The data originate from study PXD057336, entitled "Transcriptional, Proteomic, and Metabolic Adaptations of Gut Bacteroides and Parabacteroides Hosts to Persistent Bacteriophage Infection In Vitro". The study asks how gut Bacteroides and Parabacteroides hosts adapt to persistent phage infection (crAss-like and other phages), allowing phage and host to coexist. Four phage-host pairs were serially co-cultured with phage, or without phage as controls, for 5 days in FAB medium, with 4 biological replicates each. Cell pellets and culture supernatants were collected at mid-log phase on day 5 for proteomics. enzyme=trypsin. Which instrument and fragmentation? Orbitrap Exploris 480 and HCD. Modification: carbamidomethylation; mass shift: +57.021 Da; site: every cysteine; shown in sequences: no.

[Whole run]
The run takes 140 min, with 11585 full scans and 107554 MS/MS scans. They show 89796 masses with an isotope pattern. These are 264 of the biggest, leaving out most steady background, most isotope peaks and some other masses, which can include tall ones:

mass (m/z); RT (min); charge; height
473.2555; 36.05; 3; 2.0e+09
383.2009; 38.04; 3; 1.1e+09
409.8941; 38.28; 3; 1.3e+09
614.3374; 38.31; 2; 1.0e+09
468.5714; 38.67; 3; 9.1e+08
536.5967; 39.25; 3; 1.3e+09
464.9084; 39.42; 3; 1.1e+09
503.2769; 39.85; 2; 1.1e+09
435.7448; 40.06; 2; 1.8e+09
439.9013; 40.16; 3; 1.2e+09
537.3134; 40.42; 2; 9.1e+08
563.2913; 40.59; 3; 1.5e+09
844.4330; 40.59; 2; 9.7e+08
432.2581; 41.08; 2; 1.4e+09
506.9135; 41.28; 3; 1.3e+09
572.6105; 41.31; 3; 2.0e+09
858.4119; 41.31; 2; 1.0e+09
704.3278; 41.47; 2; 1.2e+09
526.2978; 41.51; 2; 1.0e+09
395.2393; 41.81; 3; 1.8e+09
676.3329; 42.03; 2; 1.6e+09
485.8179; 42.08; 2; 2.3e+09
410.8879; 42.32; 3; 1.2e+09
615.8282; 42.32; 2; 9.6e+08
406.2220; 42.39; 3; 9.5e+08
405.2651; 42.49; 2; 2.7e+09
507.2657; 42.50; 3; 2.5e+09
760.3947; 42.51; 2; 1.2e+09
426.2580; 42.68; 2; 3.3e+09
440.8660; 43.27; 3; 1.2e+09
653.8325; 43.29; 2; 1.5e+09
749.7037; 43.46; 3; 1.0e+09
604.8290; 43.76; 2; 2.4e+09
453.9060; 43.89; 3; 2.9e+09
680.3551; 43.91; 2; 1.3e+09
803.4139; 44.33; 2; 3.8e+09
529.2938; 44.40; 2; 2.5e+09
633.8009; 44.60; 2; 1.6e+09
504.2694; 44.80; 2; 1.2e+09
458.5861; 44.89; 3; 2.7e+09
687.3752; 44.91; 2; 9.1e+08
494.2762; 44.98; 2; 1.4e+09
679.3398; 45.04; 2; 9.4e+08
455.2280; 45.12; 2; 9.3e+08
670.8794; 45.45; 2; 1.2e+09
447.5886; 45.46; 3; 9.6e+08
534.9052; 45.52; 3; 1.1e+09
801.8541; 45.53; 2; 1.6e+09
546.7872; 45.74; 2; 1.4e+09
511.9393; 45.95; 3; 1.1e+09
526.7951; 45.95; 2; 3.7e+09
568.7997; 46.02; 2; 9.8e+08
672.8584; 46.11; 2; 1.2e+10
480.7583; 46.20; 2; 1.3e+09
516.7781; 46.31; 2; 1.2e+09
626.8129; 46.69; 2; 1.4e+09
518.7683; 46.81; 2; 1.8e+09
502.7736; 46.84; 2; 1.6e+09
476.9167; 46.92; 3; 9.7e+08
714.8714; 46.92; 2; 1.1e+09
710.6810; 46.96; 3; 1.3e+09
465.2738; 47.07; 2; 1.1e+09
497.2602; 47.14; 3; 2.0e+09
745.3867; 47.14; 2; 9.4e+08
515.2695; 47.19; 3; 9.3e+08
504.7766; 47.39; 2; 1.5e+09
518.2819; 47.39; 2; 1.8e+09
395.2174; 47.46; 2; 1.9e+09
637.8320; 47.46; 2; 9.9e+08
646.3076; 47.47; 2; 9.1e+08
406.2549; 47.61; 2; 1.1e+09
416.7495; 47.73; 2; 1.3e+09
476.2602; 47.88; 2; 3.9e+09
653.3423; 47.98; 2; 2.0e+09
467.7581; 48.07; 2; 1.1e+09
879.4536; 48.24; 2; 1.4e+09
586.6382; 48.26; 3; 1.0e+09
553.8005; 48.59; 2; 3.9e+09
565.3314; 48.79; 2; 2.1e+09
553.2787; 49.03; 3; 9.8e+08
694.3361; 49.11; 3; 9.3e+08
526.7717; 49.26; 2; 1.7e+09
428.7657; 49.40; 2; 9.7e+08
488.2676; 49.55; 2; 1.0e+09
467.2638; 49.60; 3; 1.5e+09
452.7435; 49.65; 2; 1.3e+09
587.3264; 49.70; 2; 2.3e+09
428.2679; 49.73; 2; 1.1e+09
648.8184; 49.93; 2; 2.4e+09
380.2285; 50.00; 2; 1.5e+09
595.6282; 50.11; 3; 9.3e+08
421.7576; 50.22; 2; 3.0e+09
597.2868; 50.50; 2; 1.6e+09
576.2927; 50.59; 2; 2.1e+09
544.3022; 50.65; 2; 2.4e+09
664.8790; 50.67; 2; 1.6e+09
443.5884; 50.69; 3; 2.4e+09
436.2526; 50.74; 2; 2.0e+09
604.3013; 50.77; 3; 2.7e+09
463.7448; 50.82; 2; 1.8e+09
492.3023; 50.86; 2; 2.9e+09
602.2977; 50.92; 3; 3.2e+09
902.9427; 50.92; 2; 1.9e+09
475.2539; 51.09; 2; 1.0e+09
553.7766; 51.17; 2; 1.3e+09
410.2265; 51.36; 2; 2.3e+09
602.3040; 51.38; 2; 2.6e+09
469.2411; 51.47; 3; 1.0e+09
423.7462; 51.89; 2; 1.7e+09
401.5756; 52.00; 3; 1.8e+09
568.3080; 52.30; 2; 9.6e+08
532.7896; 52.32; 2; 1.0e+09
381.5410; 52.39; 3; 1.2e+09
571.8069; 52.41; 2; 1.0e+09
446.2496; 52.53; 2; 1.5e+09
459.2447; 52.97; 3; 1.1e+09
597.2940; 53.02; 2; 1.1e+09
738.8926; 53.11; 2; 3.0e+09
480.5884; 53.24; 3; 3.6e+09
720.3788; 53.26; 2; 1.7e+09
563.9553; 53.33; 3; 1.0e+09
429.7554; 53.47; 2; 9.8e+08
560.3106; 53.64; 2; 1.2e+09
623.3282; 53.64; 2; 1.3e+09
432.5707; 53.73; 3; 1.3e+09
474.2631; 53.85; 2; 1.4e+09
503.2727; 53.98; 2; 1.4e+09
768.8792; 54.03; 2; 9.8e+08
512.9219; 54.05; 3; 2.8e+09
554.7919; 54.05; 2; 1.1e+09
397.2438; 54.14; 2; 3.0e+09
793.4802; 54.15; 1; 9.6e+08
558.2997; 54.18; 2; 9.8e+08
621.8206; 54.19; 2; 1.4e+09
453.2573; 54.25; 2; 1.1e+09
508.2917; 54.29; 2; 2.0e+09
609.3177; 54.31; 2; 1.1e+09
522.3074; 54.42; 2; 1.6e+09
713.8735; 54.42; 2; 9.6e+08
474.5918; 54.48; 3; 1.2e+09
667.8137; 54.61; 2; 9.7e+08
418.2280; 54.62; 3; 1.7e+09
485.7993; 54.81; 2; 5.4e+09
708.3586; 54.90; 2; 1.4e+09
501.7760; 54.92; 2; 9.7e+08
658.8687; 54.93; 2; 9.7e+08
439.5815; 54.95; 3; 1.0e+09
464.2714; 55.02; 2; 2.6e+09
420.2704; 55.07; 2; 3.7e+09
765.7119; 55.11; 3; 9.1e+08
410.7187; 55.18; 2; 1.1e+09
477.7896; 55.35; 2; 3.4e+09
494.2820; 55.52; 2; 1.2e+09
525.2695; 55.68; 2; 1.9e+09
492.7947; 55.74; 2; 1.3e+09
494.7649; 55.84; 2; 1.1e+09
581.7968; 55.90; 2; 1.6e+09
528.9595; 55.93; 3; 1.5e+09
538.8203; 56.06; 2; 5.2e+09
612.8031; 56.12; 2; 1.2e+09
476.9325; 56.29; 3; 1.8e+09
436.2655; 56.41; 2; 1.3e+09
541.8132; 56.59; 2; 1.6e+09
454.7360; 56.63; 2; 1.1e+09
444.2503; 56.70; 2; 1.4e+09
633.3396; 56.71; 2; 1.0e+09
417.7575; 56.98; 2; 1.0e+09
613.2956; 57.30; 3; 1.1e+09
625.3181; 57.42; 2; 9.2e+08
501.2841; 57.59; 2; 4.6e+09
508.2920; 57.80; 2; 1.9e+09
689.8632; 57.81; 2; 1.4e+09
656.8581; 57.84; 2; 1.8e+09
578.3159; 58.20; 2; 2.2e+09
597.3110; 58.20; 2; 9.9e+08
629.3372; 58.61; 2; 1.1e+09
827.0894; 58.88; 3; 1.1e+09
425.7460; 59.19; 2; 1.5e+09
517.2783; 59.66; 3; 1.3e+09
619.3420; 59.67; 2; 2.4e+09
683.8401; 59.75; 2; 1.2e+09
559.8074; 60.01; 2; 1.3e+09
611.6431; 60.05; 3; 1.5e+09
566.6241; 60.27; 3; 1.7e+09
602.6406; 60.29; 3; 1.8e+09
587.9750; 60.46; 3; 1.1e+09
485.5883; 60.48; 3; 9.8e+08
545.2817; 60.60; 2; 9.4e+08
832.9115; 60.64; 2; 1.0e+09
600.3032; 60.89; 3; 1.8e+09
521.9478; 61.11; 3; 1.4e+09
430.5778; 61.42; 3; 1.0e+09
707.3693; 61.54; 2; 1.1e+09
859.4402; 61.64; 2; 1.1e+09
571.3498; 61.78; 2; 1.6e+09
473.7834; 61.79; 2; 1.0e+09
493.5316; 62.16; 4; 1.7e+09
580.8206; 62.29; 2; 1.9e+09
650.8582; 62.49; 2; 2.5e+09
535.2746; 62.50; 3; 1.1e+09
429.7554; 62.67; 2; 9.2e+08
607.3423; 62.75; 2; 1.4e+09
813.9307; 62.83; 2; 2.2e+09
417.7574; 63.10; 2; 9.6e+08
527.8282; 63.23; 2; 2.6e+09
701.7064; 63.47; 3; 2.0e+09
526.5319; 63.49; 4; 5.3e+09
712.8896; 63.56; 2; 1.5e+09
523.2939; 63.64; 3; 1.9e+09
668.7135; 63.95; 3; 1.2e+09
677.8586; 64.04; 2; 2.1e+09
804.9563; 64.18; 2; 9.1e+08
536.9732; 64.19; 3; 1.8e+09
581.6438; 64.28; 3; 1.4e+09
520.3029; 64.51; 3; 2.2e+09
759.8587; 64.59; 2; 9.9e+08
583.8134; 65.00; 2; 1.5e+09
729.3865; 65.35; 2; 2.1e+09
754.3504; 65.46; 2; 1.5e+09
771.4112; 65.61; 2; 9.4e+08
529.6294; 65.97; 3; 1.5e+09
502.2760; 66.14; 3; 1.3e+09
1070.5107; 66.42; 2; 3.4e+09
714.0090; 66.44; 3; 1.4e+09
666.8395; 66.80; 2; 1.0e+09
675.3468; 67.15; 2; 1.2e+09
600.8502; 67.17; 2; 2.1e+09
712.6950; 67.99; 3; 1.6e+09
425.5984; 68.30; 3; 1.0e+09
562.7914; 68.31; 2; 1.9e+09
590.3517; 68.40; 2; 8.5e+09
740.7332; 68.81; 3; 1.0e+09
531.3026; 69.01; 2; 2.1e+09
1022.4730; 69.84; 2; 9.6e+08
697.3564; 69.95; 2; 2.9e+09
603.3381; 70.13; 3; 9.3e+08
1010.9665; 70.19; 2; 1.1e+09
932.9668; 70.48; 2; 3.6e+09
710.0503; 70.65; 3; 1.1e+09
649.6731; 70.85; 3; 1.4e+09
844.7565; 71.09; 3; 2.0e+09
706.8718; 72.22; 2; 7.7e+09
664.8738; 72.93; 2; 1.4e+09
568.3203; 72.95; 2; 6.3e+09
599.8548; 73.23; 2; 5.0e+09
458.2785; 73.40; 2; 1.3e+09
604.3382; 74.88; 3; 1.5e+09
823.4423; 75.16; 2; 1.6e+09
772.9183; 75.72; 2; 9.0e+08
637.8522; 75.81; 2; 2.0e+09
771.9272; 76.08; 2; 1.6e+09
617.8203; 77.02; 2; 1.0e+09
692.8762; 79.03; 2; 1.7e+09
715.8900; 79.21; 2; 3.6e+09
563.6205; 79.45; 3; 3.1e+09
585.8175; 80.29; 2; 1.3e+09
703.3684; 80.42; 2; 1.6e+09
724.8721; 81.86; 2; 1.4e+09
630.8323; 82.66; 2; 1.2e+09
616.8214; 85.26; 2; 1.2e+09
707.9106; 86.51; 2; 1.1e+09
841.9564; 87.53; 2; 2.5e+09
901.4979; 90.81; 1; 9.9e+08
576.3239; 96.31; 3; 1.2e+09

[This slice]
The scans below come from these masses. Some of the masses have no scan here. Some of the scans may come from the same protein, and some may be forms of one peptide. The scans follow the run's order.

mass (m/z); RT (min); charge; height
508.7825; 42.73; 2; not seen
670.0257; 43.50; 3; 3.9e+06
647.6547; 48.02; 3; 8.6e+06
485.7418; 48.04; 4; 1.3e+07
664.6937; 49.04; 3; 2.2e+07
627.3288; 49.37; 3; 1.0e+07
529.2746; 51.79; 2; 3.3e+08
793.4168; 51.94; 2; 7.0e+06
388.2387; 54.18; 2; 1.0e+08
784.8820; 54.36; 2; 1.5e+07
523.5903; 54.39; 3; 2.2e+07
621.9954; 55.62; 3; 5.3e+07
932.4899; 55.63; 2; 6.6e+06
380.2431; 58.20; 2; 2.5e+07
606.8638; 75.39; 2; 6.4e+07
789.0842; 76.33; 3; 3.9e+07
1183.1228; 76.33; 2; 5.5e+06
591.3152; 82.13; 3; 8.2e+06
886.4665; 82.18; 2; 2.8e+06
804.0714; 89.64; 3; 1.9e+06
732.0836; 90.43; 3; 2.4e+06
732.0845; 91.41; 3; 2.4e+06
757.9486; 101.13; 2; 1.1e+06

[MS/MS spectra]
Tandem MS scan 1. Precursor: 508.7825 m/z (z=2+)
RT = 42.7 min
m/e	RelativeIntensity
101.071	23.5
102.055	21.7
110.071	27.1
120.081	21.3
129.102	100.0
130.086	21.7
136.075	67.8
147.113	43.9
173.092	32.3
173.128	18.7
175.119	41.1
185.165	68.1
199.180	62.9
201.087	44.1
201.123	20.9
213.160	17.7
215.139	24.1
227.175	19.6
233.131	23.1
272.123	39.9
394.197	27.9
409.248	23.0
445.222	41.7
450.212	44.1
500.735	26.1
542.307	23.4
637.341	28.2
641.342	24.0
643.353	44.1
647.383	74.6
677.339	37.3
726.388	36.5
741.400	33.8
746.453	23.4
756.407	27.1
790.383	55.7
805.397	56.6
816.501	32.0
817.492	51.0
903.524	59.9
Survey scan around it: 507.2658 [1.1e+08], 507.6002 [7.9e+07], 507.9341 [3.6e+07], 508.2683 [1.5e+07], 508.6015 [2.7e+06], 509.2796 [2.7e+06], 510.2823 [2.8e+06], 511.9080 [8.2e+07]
Hits:
1) IIM(ox)TGNPVR 99%
Protein: UDP-N-acetylglucosamine--N-acetylmuramyl-(pentapeptide) pyrophosphoryl-undecaprenol N-acetylglucosamine transferase (murG, A0A6N2X2G0, Bacteroides intestinalis)
Annotation: y1 175.12; a2 199.18; b2 227.18; y5 542.31; y6 643.35; y7-CH4SO 726.39; y7 790.38

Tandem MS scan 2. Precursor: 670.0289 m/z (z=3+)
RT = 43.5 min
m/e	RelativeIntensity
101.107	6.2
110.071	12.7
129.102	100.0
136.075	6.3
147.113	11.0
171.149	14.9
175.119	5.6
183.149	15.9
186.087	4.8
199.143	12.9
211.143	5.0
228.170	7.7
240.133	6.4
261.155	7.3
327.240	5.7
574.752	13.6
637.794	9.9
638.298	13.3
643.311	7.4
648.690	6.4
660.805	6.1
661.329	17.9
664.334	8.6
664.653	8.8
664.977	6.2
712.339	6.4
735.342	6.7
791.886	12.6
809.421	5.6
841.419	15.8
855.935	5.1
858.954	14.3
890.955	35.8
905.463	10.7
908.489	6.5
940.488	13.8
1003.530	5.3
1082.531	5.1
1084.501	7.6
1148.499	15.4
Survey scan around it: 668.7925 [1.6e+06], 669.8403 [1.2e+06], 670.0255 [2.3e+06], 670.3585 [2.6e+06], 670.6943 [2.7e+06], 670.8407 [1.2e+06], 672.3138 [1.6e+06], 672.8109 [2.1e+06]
Hits:
1) KVVVLLAHPNM(ox)ENSQANK 99%
Protein: General stress protein 14 (ywrO, A0A6N2TTR9, Bacteroides intestinalis)
Annotation: a1 101.11; H immonium 110.07; y1-H2O 129.10; y1 147.11; b2-NH3 211.14; b2 228.17; y2 261.16; b3 327.24; y10++ 574.75; y6-H2O 643.31; prec-CH4SO+++ 648.69; y6 661.33; y13++ 735.34; y14++ 791.89; y15-CH4SO++ 809.42; y15++ 841.42; y16-CH4SO++ 858.95; y16++ 890.96; y17-CH4SO++ 908.49; y17++ 940.49; y10-CH4SO 1084.50; y10 1148.50

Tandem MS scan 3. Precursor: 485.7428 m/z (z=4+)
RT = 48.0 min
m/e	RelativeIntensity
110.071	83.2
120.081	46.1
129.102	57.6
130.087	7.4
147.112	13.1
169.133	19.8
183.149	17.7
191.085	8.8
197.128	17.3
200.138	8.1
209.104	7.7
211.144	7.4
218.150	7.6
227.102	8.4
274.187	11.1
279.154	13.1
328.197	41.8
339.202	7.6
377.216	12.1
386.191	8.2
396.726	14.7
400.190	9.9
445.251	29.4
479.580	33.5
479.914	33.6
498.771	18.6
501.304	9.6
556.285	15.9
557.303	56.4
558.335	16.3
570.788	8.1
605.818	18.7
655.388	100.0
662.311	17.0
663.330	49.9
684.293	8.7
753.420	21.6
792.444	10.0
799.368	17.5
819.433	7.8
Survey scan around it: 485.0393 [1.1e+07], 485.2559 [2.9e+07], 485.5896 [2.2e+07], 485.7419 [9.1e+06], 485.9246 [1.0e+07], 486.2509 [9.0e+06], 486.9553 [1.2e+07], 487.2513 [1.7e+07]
Hits:
1) QSREEAVSSFGFNPEKK 90%
Protein: UDP-N-acetylglucosamine--N-acetylmuramyl-(pentapeptide) pyrophosphoryl-undecaprenol N-acetylglucosamine transferase (murG, A0A6N2X2G0, Bacteroides intestinalis)
Annotation: F immonium 120.08; y1-H2O 129.10; y1-NH3 130.09; y1 147.11; y4 501.30; y10++ 570.79; b6-NH3 684.29; y7 819.43
Another precursor seems to contribute: KDVDGFHPINVGR, 3+, precursor 485.26. Ions: y4 445.25; y5 558.34; y6 655.39; b6 662.31; y7 792.44; b7 799.37

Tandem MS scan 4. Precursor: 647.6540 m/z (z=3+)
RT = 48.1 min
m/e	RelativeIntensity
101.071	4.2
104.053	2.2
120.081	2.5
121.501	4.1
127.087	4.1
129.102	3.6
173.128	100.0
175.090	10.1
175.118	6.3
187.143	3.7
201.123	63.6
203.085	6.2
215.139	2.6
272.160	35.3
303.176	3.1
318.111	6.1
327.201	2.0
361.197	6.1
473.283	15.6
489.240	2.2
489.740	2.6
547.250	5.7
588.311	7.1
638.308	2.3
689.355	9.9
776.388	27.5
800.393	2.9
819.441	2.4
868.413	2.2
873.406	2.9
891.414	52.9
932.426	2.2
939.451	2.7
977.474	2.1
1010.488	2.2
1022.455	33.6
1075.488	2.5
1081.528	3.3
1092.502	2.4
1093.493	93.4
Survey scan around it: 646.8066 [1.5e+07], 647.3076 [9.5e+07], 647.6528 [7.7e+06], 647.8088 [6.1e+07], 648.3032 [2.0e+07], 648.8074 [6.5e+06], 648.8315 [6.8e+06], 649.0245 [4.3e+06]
Hits:
1) QSREEAVSSFGFNPEKK with an M+1 precursor 60%
2) anything else 40%
Protein: UDP-N-acetylglucosamine--N-acetylmuramyl-(pentapeptide) pyrophosphoryl-undecaprenol N-acetylglucosamine transferase (murG, A0A6N2X2G0, Bacteroides intestinalis), if the peptide is right
Annotation: a1 101.07; F immonium 120.08; y1-H2O 129.10; b7 800.39; y7 819.44

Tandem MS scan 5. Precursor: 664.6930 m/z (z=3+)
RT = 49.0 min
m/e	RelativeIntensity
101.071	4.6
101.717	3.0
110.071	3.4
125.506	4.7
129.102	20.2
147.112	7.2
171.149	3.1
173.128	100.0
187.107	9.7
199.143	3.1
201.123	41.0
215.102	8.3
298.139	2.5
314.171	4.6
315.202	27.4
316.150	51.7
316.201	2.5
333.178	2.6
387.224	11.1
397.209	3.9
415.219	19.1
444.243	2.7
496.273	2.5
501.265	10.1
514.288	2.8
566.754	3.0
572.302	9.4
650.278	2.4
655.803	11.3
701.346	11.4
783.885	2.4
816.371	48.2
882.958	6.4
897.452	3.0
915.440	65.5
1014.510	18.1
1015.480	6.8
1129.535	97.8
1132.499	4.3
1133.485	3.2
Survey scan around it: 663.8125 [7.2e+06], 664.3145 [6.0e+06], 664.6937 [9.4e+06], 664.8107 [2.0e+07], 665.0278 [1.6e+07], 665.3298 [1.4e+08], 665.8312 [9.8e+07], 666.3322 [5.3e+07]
Compared with scan 2, the neutral mass is about 16.01 Da lighter. Shared peaks include that scan's y1. Moved by the same mass, divided by the ion's charge: that scan's y10 to 1132.50, y10++ to 566.75, y14++ to 783.89, y16++ to 882.96.
Hits:
1) KVVVLLAHPNMENSQANK 60%
2) anything else 40%
Protein: General stress protein 14 (ywrO, A0A6N2TTR9, Bacteroides intestinalis), if the peptide is right
Annotation: Q immonium 101.07; H immonium 110.07; y1-H2O 129.10; y1 147.11; y10++ 566.75; y14++ 783.89; y16++ 882.96; y10 1132.50
Another precursor seems to contribute: TVDVVDEAGEPAK, 2+, precursor 665.33. Ions: b2 201.12; y3 315.20; b3 316.15; b4 415.22; y4 444.24; y5 501.27; b5 514.29; y6 572.30; y7 701.35; y8 816.37; y9 915.44; y10 1014.51; y11 1129.54

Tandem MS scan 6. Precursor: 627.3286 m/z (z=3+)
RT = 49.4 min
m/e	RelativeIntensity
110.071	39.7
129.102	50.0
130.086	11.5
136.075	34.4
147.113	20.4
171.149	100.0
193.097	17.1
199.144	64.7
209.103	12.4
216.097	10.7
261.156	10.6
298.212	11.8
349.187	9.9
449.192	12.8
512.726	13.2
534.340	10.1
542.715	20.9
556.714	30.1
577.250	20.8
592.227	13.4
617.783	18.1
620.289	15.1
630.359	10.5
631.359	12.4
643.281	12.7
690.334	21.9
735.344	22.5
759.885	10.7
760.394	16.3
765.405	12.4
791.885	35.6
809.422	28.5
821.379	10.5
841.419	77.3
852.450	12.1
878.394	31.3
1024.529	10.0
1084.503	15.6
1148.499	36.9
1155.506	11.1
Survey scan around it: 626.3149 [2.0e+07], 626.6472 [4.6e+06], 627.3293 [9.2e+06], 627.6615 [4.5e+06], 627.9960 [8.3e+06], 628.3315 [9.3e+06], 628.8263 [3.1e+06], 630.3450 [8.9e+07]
Compared with scan 2, this peptide measures about 128.10 Da lighter. Shared peaks include that scan's y1, y2, y10, y13++, y14++ and y15++. Moved by the same mass: that scan's b3 to 199.14 (b2 here).
Hits:
1) VVVLLAHPNM(ox)ENSQANK 90%
Protein: General stress protein 14 (ywrO, A0A6N2TTR9, Bacteroides intestinalis)
Annotation: H immonium 110.07; y1-H2O 129.10; y1-NH3 130.09; y1 147.11; a2 171.15; b2 199.14; int AH 209.10; int SQ 216.10; y2 261.16; b3 298.21; y11++ 643.28; y13++ 735.34; y14-CH4SO++ 759.89; y14++ 791.89; y15-CH4SO++ 809.42; y15++ 841.42; y10-CH4SO 1084.50; y10 1148.50
Another precursor seems to contribute: VGGYGMIQGGCR, 2+, precursor 627.79. Ions: y4 449.19; y5 577.25; y6 690.33; y7 821.38; y8 878.39; y11 1155.51

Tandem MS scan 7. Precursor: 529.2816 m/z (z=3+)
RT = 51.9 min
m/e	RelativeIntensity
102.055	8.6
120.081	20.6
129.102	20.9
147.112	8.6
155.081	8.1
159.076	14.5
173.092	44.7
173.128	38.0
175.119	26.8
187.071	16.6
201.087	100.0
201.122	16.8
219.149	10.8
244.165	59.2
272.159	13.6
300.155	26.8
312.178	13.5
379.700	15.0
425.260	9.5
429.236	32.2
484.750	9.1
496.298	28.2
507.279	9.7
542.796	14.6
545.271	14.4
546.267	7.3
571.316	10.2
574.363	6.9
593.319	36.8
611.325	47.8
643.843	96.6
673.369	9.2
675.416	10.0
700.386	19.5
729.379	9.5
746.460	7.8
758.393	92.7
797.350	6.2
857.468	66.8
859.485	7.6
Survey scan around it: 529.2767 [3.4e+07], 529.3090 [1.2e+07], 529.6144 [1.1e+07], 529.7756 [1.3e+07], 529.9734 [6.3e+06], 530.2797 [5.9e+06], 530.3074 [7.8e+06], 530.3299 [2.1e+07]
Hits:
1) DAITTATGEAIRNPR 90%
Protein: UDP-N-acetylglucosamine--N-acetylmuramyl-(pentapeptide) pyrophosphoryl-undecaprenol N-acetylglucosamine transferase (murG, A0A6N2X2G0, Bacteroides intestinalis)
Annotation: E immonium 102.06; a2 159.08; y1 175.12; b2 187.07; a3 272.16; b3 300.16; y9++ 507.28; y10++ 542.80; y11++ 593.32; y12++ 643.84; y13++ 700.39
Another precursor seems to contribute: AEVFDALHR, 2+, precursor 529.27. Ions: b2 201.09; y2 312.18; y3 425.26; y4 496.30; y5 611.33; y6 758.39

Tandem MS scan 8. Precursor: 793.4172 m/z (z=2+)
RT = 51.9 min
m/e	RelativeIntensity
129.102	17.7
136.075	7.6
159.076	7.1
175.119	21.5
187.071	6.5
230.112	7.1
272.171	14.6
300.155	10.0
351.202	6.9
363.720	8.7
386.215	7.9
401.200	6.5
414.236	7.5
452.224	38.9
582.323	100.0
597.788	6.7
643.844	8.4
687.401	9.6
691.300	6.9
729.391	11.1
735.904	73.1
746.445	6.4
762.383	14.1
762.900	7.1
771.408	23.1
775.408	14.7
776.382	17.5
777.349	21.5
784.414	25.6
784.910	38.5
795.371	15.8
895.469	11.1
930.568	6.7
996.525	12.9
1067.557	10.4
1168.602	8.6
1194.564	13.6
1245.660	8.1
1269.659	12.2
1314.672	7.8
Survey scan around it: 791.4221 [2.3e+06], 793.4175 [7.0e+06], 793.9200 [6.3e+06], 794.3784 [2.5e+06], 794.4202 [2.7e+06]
Same neutral mass as scan 7, at another charge and at about the same time. The peaks in common include scan 7's b2, b3, y1 and y12++.
Hits:
1) DAITTATGEAIRNPR 99%
Protein: UDP-N-acetylglucosamine--N-acetylmuramyl-(pentapeptide) pyrophosphoryl-undecaprenol N-acetylglucosamine transferase (murG, A0A6N2X2G0, Bacteroides intestinalis)
Annotation: a2 159.08; y1 175.12; b2 187.07; int ATG 230.11; y2 272.17; b3 300.16; y3 386.22; b4 401.20; y12++ 643.84; y14++ 735.90; prec-H2O++ 784.41; prec-NH3++ 784.91; y8-NH3 895.47; y9-NH3 996.53; y10-NH3 1067.56; y11-NH3 1168.60; y12-NH3 1269.66; b13 1314.67

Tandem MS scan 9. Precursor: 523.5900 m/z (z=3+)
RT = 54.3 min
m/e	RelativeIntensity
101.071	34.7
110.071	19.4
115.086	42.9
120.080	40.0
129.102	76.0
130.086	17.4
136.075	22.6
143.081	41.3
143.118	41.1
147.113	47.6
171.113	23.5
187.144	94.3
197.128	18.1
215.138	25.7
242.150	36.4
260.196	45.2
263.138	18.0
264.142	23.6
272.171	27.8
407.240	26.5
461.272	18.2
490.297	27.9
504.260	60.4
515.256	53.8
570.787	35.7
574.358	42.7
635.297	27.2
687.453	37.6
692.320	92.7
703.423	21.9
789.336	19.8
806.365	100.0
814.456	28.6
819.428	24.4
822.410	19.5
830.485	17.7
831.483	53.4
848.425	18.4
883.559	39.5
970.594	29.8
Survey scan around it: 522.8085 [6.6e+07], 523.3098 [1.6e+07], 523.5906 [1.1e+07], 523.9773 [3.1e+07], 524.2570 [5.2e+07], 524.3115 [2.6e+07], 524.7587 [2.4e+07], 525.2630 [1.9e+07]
Compared with scan 3, this peptide measures about 371.19 Da lighter. The peaks in common include scan 3's y1, y7 and y10++.
Hits:
1) EEAVSSFGFNPEKK 60%
2) anything else 40%
Protein: UDP-N-acetylglucosamine--N-acetylmuramyl-(pentapeptide) pyrophosphoryl-undecaprenol N-acetylglucosamine transferase (murG, A0A6N2X2G0, Bacteroides intestinalis), if the peptide is right
Annotation: F immonium 120.08; y1-H2O 129.10; y1-NH3 130.09; y1 147.11; y4-H2O++ 242.15; y10++ 570.79; b8-H2O 789.34; y7 819.43
Another precursor seems to contribute: AAVETKSPVILQVSK, 3+, precursor 523.98. Ions: b2 143.08; y4 461.27; y5 574.36; y8 883.56; y9 970.59

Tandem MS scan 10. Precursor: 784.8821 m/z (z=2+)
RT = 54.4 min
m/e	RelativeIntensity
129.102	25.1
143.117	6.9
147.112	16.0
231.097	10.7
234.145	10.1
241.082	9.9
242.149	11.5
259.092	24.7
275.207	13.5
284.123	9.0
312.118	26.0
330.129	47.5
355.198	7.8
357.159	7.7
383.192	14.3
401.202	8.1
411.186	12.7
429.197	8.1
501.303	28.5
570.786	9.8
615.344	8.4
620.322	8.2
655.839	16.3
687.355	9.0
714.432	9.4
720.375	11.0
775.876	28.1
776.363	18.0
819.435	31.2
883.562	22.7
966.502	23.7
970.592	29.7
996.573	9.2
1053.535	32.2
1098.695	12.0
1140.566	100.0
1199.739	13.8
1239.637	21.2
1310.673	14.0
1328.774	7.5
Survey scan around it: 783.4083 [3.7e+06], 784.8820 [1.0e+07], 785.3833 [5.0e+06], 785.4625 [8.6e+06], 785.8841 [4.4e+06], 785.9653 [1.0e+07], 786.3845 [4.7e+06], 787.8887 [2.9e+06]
Relative to scan 3, the neutral mass is about 371.19 Da lighter. Recurring here: that scan's y1, y4, y7 and y10++.
Hits:
1) EEAVSSFGFNPEKK 99%
Protein: UDP-N-acetylglucosamine--N-acetylmuramyl-(pentapeptide) pyrophosphoryl-undecaprenol N-acetylglucosamine transferase (murG, A0A6N2X2G0, Bacteroides intestinalis)
Annotation: y1-H2O 129.10; y1 147.11; a2 231.10; b2-H2O 241.08; b2 259.09; y2 275.21; b3-H2O 312.12; b3 330.13; int PEK 355.20; a4 401.20; b4-H2O 411.19; b4 429.20; y4 501.30; y10++ 570.79; y5 615.34; y11++ 620.32; y12++ 655.84; prec-H2O++ 775.88; prec-NH3++ 776.36; y7 819.44; y8 966.50; y9 1053.54; y10 1140.57; y11 1239.64; y12 1310.67
Another precursor seems to contribute: AAVETKSPVILQVSK, 2+, precursor 785.46. Ions: y2 234.15; b3 242.15; y8 883.56; y9 970.59; b10 996.57; y11 1199.74; y12 1328.77

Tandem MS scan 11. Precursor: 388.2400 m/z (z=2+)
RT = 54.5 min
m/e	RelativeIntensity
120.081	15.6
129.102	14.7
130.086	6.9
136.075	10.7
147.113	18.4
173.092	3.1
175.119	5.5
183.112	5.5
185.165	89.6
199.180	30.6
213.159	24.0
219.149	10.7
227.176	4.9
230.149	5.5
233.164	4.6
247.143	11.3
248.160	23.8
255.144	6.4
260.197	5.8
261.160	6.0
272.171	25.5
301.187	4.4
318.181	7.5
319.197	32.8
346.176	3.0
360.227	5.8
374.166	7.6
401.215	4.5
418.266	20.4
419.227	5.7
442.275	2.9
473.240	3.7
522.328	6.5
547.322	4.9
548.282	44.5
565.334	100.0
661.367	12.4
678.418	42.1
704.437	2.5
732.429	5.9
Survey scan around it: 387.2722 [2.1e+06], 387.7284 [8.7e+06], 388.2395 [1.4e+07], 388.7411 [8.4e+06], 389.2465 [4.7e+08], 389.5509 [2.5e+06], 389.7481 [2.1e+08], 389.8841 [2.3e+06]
Hits:
1) IIMVATK 90%
Annotation: y1-H2O 129.10; y1-NH3 130.09; y1 147.11; a2 199.18; b2 227.18; y2-H2O 230.15; y2 248.16; y3-H2O 301.19; y3 319.20; y4 418.27

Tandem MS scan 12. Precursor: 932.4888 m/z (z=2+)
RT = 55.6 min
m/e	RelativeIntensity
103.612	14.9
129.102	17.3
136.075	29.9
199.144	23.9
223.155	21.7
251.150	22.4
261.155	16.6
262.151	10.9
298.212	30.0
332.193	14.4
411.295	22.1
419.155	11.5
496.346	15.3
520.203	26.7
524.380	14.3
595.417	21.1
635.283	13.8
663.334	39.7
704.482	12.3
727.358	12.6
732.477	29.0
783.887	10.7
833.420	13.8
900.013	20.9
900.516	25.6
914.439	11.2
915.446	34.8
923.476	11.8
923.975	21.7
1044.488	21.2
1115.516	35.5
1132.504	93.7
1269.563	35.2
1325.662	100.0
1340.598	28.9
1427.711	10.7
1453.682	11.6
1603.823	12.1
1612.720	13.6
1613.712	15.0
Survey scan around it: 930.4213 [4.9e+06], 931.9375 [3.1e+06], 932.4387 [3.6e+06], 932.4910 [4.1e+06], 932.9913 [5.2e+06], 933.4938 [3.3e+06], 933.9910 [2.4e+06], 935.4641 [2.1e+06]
Against scan 6, this peptide measures about 16.00 Da lighter. Shared peaks include scan 6's b2, b3 and y2. Moved by the same mass, divided by the ion's charge: scan 6's y10 to 1132.50, y11++ to 635.28, y14++ to 783.89, y15++ to 833.42.
Hits:
1) VVVLLAHPNMENSQANK 99%
Protein: General stress protein 14 (ywrO, A0A6N2TTR9, Bacteroides intestinalis)
Annotation: y1-H2O 129.10; b2 199.14; y2 261.16; b3 298.21; y3 332.19; b4 411.30; b5 524.38; b6 595.42; y11++ 635.28; a7 704.48; b7 732.48; y14++ 783.89; y15++ 833.42; prec-H2O++ 923.48; prec-NH3++ 923.98; y10 1132.50; y11 1269.56; y12 1340.60; y13 1453.68; b15 1603.82

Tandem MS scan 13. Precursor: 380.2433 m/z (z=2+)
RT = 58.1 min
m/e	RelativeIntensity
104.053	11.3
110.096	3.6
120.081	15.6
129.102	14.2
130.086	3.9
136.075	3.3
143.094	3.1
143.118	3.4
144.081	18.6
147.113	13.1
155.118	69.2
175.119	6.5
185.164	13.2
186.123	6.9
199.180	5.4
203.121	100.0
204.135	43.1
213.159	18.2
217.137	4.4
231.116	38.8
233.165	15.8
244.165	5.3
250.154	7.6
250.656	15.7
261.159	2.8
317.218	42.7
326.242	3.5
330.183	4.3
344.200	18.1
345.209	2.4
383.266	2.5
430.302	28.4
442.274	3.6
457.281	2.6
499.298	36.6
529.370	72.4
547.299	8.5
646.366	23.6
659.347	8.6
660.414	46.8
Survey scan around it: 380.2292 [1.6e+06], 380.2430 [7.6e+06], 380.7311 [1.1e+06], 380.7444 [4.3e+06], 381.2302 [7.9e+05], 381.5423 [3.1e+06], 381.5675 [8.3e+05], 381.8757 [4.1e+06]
Hits:
1) VMVLIGK 99%
Protein: General stress protein 14 (ywrO, A0A6N2TTR9, Bacteroides intestinalis)
Annotation: M immonium 104.05; y1-H2O 129.10; y1-NH3 130.09; y1 147.11; int VL-CO 185.16; y2-H2O 186.12; a2 203.12; y2 204.14; int VL 213.16; b2 231.12; y3 317.22; int VLI 326.24; b3 330.18; int MVL 344.20; int VLIG 383.27; y4 430.30; int MVLI 457.28; y5 529.37; y6 660.41

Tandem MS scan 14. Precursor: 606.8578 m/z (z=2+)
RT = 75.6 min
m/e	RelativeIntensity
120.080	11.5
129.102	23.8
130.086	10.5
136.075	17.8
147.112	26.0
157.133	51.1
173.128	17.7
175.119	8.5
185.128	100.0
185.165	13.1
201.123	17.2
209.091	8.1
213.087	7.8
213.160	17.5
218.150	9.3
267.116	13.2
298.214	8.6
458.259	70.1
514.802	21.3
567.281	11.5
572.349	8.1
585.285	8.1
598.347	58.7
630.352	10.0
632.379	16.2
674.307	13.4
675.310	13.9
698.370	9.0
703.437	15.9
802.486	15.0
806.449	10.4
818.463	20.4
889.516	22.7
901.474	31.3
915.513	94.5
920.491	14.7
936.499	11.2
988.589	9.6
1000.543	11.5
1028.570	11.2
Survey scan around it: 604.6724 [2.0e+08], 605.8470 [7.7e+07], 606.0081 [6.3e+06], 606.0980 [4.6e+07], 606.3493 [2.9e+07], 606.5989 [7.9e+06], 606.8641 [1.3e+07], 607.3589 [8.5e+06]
Hits:
1) LALPDSATIIAK 90%
Protein: UDP-N-acetylglucosamine--N-acetylmuramyl-(pentapeptide) pyrophosphoryl-undecaprenol N-acetylglucosamine transferase (murG, A0A6N2X2G0, Bacteroides intestinalis)
Annotation: y1-H2O 129.10; y1-NH3 130.09; y1 147.11; a2 157.13; b2 185.13; y2-NH3 201.12; int PD 213.09; y2 218.15; b3 298.21; y9++ 458.26; y10++ 514.80; int PDSATI 585.29; prec-NH3++ 598.35; y7 703.44; y8 818.46; y9 915.51

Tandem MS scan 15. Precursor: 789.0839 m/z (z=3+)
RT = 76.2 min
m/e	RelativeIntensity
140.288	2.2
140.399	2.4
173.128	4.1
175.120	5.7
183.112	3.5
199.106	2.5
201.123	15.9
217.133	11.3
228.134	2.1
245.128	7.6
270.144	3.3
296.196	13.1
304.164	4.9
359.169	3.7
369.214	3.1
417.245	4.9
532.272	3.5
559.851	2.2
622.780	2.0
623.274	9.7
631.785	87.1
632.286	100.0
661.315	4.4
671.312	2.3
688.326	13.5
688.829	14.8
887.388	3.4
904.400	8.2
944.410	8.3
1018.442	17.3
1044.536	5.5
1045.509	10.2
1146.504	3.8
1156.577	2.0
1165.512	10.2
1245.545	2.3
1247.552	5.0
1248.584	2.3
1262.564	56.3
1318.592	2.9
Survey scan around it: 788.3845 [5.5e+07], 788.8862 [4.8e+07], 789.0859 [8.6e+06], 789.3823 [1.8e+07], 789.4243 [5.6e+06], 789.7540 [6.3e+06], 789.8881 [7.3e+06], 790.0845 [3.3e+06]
Hits:
1) TPAVAGKPLLVATTTGSEFDAYR 90%
Protein: General stress protein 14 (ywrO, A0A6N2TTR9, Bacteroides intestinalis)
Annotation: y1 175.12; b2 199.11; b3 270.14; b4 369.21; b12++ 559.85; y5 671.31; y7 887.39; y8 944.41; y10 1146.50; y11 1247.55; y12 1318.59
Another precursor seems to contribute: ISIPFNNEEDLER, 2+, precursor 788.38. Ions: b2 201.12; y2 304.16; y3 417.25; y4 532.27; y5 661.32; y7 904.40; y8 1018.44; y9 1165.51; y10 1262.56

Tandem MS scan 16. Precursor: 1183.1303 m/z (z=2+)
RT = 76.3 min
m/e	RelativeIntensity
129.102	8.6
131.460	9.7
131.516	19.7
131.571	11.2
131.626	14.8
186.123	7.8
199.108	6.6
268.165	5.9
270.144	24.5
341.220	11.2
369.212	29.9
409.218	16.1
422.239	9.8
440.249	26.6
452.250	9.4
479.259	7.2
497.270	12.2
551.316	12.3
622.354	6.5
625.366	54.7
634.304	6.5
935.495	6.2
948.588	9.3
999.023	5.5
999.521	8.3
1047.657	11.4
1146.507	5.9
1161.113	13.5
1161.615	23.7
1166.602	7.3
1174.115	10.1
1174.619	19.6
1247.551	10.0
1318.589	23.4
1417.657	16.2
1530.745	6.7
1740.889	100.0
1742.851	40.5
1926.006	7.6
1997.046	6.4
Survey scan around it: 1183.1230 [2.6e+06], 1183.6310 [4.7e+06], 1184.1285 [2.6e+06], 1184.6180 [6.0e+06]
The same neutral mass as scan 15, in a different charge state and at about the same time. Recurring here: scan 15's b2, b3, b4, y10, y11 and y12.
Hits:
1) TPAVAGKPLLVATTTGSEFDAYR 90%
Protein: General stress protein 14 (ywrO, A0A6N2TTR9, Bacteroides intestinalis)
Annotation: int GK 186.12; b2 199.11; int PAV 268.17; b3 270.14; a4 341.22; b4 369.21; y3 409.22; b5-H2O 422.24; b5 440.25; b6-H2O 479.26; b6 497.27; b7 625.37; b10 948.59; y19++ 999.02; y19++ iso1 999.52; b11 1047.66; y10 1146.51; prec-H2O++ 1174.12; prec-NH3++ 1174.62; y11 1247.55; y12 1318.59; y13 1417.66; y14 1530.75; y16 1740.89; y18 1926.01; y19 1997.05

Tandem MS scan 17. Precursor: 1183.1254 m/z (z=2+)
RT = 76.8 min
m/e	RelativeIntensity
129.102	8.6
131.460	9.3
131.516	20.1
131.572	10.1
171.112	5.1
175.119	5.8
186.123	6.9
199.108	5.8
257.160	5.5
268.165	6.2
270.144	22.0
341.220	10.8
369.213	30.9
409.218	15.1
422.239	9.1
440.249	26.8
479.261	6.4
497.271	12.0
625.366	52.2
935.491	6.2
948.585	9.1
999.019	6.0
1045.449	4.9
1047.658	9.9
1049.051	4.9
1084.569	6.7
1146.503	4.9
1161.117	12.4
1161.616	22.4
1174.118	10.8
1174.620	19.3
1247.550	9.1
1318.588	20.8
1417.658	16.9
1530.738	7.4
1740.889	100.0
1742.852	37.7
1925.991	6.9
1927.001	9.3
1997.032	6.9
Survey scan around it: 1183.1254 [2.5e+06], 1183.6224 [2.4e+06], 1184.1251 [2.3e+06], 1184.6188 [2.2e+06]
Same neutral mass as scan 15, at another charge. The peaks in common include scan 15's b2, b3, b4, y1, y10, y11 and y12.
Hits:
1) TPAVAGKPLLVATTTGSEFDAYR 99%
Protein: General stress protein 14 (ywrO, A0A6N2TTR9, Bacteroides intestinalis)
Annotation: a2 171.11; y1 175.12; int GK 186.12; b2 199.11; int AGK 257.16; int PAV 268.17; b3 270.14; a4 341.22; b4 369.21; y3 409.22; b5-H2O 422.24; b5 440.25; b6-H2O 479.26; b6 497.27; b7 625.37; b10 948.59; y19++ 999.02; y9 1045.45; b11 1047.66; y10 1146.50; prec-H2O++ 1174.12; prec-H2O++ iso1 1174.62; y11 1247.55; y12 1318.59; y13 1417.66; y14 1530.74; y16 1740.89; y18 1925.99; y18 iso1 1927.00; y19 1997.03

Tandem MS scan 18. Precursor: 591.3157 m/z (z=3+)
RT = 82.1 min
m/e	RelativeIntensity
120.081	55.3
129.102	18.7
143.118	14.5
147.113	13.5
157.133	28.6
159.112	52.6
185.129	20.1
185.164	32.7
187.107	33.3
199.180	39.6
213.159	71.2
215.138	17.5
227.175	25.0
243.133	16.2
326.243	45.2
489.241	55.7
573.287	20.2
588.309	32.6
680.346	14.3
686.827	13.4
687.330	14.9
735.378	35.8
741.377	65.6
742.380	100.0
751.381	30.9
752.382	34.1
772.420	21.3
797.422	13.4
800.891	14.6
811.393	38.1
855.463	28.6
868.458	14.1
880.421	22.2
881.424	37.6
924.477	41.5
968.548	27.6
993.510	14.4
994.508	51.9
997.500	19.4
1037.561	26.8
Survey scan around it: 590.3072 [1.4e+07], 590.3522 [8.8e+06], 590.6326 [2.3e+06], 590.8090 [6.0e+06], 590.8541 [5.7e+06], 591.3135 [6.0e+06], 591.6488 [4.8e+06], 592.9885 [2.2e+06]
Hits:
1) ELRPDAEILFVGAEGR 90%
Protein: UDP-N-acetylglucosamine--N-acetylmuramyl-(pentapeptide) pyrophosphoryl-undecaprenol N-acetylglucosamine transferase (murG, A0A6N2X2G0, Bacteroides intestinalis)
Annotation: F immonium 120.08; a2 215.14; b2 243.13; y5 489.24; y6 588.31; y7 735.38; b7 811.39; b8 924.48; b9 1037.56

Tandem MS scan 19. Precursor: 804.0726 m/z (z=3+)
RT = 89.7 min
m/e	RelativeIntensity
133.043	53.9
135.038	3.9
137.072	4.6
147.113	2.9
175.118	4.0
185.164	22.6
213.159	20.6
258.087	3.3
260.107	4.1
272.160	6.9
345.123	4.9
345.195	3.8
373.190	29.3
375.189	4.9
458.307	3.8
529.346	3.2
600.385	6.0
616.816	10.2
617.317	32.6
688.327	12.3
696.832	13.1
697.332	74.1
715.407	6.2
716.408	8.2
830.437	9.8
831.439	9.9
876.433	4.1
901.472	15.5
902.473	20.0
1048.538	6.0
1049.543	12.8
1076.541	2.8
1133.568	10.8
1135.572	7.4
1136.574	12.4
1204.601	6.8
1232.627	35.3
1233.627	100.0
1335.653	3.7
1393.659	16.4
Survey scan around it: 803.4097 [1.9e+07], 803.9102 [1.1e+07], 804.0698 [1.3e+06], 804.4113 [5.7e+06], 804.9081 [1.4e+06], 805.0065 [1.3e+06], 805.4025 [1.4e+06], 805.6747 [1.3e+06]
Hits:
1) YSFKYDIKEGTSGTDM(ox)IPAIR with an M+2 precursor 30%
2) anything else 70%
Annotation: y1 175.12; y6 716.41; y7 831.44; y10 1076.54; prec++ 1204.60

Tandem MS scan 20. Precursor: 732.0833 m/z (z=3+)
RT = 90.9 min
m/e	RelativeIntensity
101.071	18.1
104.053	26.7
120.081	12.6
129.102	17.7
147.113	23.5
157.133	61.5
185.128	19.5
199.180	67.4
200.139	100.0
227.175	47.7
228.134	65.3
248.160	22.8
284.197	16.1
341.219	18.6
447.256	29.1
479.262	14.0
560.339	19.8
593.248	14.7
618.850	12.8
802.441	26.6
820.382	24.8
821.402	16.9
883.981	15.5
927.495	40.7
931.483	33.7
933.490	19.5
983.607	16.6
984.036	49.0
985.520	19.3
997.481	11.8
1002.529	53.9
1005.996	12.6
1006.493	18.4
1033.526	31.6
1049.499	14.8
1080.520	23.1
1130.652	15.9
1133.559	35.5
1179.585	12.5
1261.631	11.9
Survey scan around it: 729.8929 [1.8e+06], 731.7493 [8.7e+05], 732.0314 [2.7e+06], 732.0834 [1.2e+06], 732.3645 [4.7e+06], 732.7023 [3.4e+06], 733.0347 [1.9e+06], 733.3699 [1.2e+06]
Hits:
1) IIISGGGTGGHIFPAVSIANAIK with an M+1 precursor 90%
Protein: a variant or close relative of UDP-N-acetylglucosamine--N-acetylmuramyl-(pentapeptide) pyrophosphoryl-undecaprenol N-acetylglucosamine transferase (murG, A0A6N2X2G0, Bacteroides intestinalis)
Annotation: F immonium 120.08; y1-H2O 129.10; y1 147.11; a2 199.18; b2 227.18; y19++ 883.98; y20++ 927.50; y21++ 984.04; y11 1130.65

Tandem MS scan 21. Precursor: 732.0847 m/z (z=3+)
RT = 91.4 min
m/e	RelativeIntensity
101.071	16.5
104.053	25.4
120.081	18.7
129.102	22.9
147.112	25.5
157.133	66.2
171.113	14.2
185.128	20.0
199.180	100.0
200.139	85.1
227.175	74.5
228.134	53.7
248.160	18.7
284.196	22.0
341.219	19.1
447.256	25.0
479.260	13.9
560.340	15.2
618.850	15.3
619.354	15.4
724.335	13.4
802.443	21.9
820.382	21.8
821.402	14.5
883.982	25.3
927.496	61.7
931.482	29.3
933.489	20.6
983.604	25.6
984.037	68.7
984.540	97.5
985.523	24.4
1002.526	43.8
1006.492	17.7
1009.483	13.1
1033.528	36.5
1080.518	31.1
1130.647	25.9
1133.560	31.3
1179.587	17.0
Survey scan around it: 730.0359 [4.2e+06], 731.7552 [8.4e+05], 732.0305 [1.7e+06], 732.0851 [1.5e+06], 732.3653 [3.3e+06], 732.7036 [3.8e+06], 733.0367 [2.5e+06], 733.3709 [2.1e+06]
Hits:
1) IIISGGGTGGHIFPAVSIANAIK with an M+1 precursor 90%
Protein: a variant or close relative of UDP-N-acetylglucosamine--N-acetylmuramyl-(pentapeptide) pyrophosphoryl-undecaprenol N-acetylglucosamine transferase (murG, A0A6N2X2G0, Bacteroides intestinalis)
Annotation: F immonium 120.08; y1-H2O 129.10; y1 147.11; a2 199.18; b2 227.18; y19++ 883.98; y20++ 927.50; y21++ 984.04; y21++ iso1 984.54; y11 1130.65

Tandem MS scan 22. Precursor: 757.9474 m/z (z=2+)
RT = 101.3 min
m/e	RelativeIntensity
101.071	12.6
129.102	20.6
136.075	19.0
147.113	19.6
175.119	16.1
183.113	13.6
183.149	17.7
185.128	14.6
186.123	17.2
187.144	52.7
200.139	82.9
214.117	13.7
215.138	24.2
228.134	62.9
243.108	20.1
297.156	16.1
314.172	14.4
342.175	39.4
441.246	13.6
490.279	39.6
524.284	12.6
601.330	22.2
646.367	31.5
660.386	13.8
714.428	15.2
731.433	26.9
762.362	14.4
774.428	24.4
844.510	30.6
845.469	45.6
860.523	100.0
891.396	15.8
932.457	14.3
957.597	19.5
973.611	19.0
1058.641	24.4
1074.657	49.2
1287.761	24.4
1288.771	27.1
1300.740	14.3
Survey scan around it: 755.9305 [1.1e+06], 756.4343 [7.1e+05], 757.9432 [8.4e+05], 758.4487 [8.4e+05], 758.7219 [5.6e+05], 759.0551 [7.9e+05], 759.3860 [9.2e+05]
Hits:
1) TINQTLIAALDTIK 90%
Protein: UDP-N-acetylglucosamine--N-acetylmuramyl-(pentapeptide) pyrophosphoryl-undecaprenol N-acetylglucosamine transferase (murG, A0A6N2X2G0, Bacteroides intestinalis)
Annotation: Q immonium 101.07; y1-H2O 129.10; y1 147.11; a2 187.14; b2 215.14; y6 660.39; y7 731.43; y8 844.51; y9 957.60; y10 1058.64; y12 1300.74
Another precursor seems to contribute: NINVTIPYIQVIK, 2+, precursor 757.95. Ions: b2 228.13; b3 342.18; b4 441.25; y7 860.52; y8 973.61; y9 1074.66; y11 1287.76

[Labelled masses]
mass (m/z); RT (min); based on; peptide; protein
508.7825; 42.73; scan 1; IIM(ox)TGNPVR; murG
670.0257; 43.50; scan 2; KVVVLLAHPNM(ox)ENSQANK; ywrO
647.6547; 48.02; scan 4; QSREEAVSSFGFNPEKK with an M+1 precursor (uncertain); murG, if the peptide is right
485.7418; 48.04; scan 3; QSREEAVSSFGFNPEKK; murG
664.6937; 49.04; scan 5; KVVVLLAHPNMENSQANK (uncertain); ywrO, if the peptide is right
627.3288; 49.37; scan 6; VVVLLAHPNM(ox)ENSQANK; ywrO
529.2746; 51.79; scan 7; DAITTATGEAIRNPR; murG
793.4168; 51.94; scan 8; DAITTATGEAIRNPR; murG
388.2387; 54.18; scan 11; IIMVATK; -
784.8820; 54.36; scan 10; EEAVSSFGFNPEKK; murG
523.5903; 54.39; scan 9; EEAVSSFGFNPEKK (uncertain); murG, if the peptide is right
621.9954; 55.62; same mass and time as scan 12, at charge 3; VVVLLAHPNMENSQANK; ywrO
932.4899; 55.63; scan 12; VVVLLAHPNMENSQANK; ywrO
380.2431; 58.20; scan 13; VMVLIGK; ywrO
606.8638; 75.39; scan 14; LALPDSATIIAK; murG
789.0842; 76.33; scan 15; TPAVAGKPLLVATTTGSEFDAYR; ywrO
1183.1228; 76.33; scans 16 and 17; TPAVAGKPLLVATTTGSEFDAYR; ywrO
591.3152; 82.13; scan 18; ELRPDAEILFVGAEGR; murG
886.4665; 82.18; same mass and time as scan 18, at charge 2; ELRPDAEILFVGAEGR; murG
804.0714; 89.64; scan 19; YSFKYDIKEGTSGTDM(ox)IPAIR with an M+2 precursor (only a guess); -
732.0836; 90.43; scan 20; IIISGGGTGGHIFPAVSIANAIK with an M+1 precursor; a variant or close relative of murG
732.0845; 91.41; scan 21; IIISGGGTGGHIFPAVSIANAIK with an M+1 precursor; a variant or close relative of murG
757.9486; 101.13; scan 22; TINQTLIAALDTIK; murG

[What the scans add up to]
- Scans 1, 3, 7, 8, 10, 14, 18, 20, 21 and 22: 8 peptides of UDP-N-acetylglucosamine--N-acetylmuramyl-(pentapeptide) pyrophosphoryl-undecaprenol N-acetylglucosamine transferase (murG, A0A6N2X2G0, Bacteroides intestinalis) or of its close relatives. Scans 4 and 9 may belong here too.
- Scans 2, 6, 12, 13, 15, 16 and 17: 4 peptides of General stress protein 14 (ywrO, A0A6N2TTR9, Bacteroides intestinalis). These scans cover residues 7-24, 94-116 and 172-178 of its 185 residues. Scan 5 may belong here too.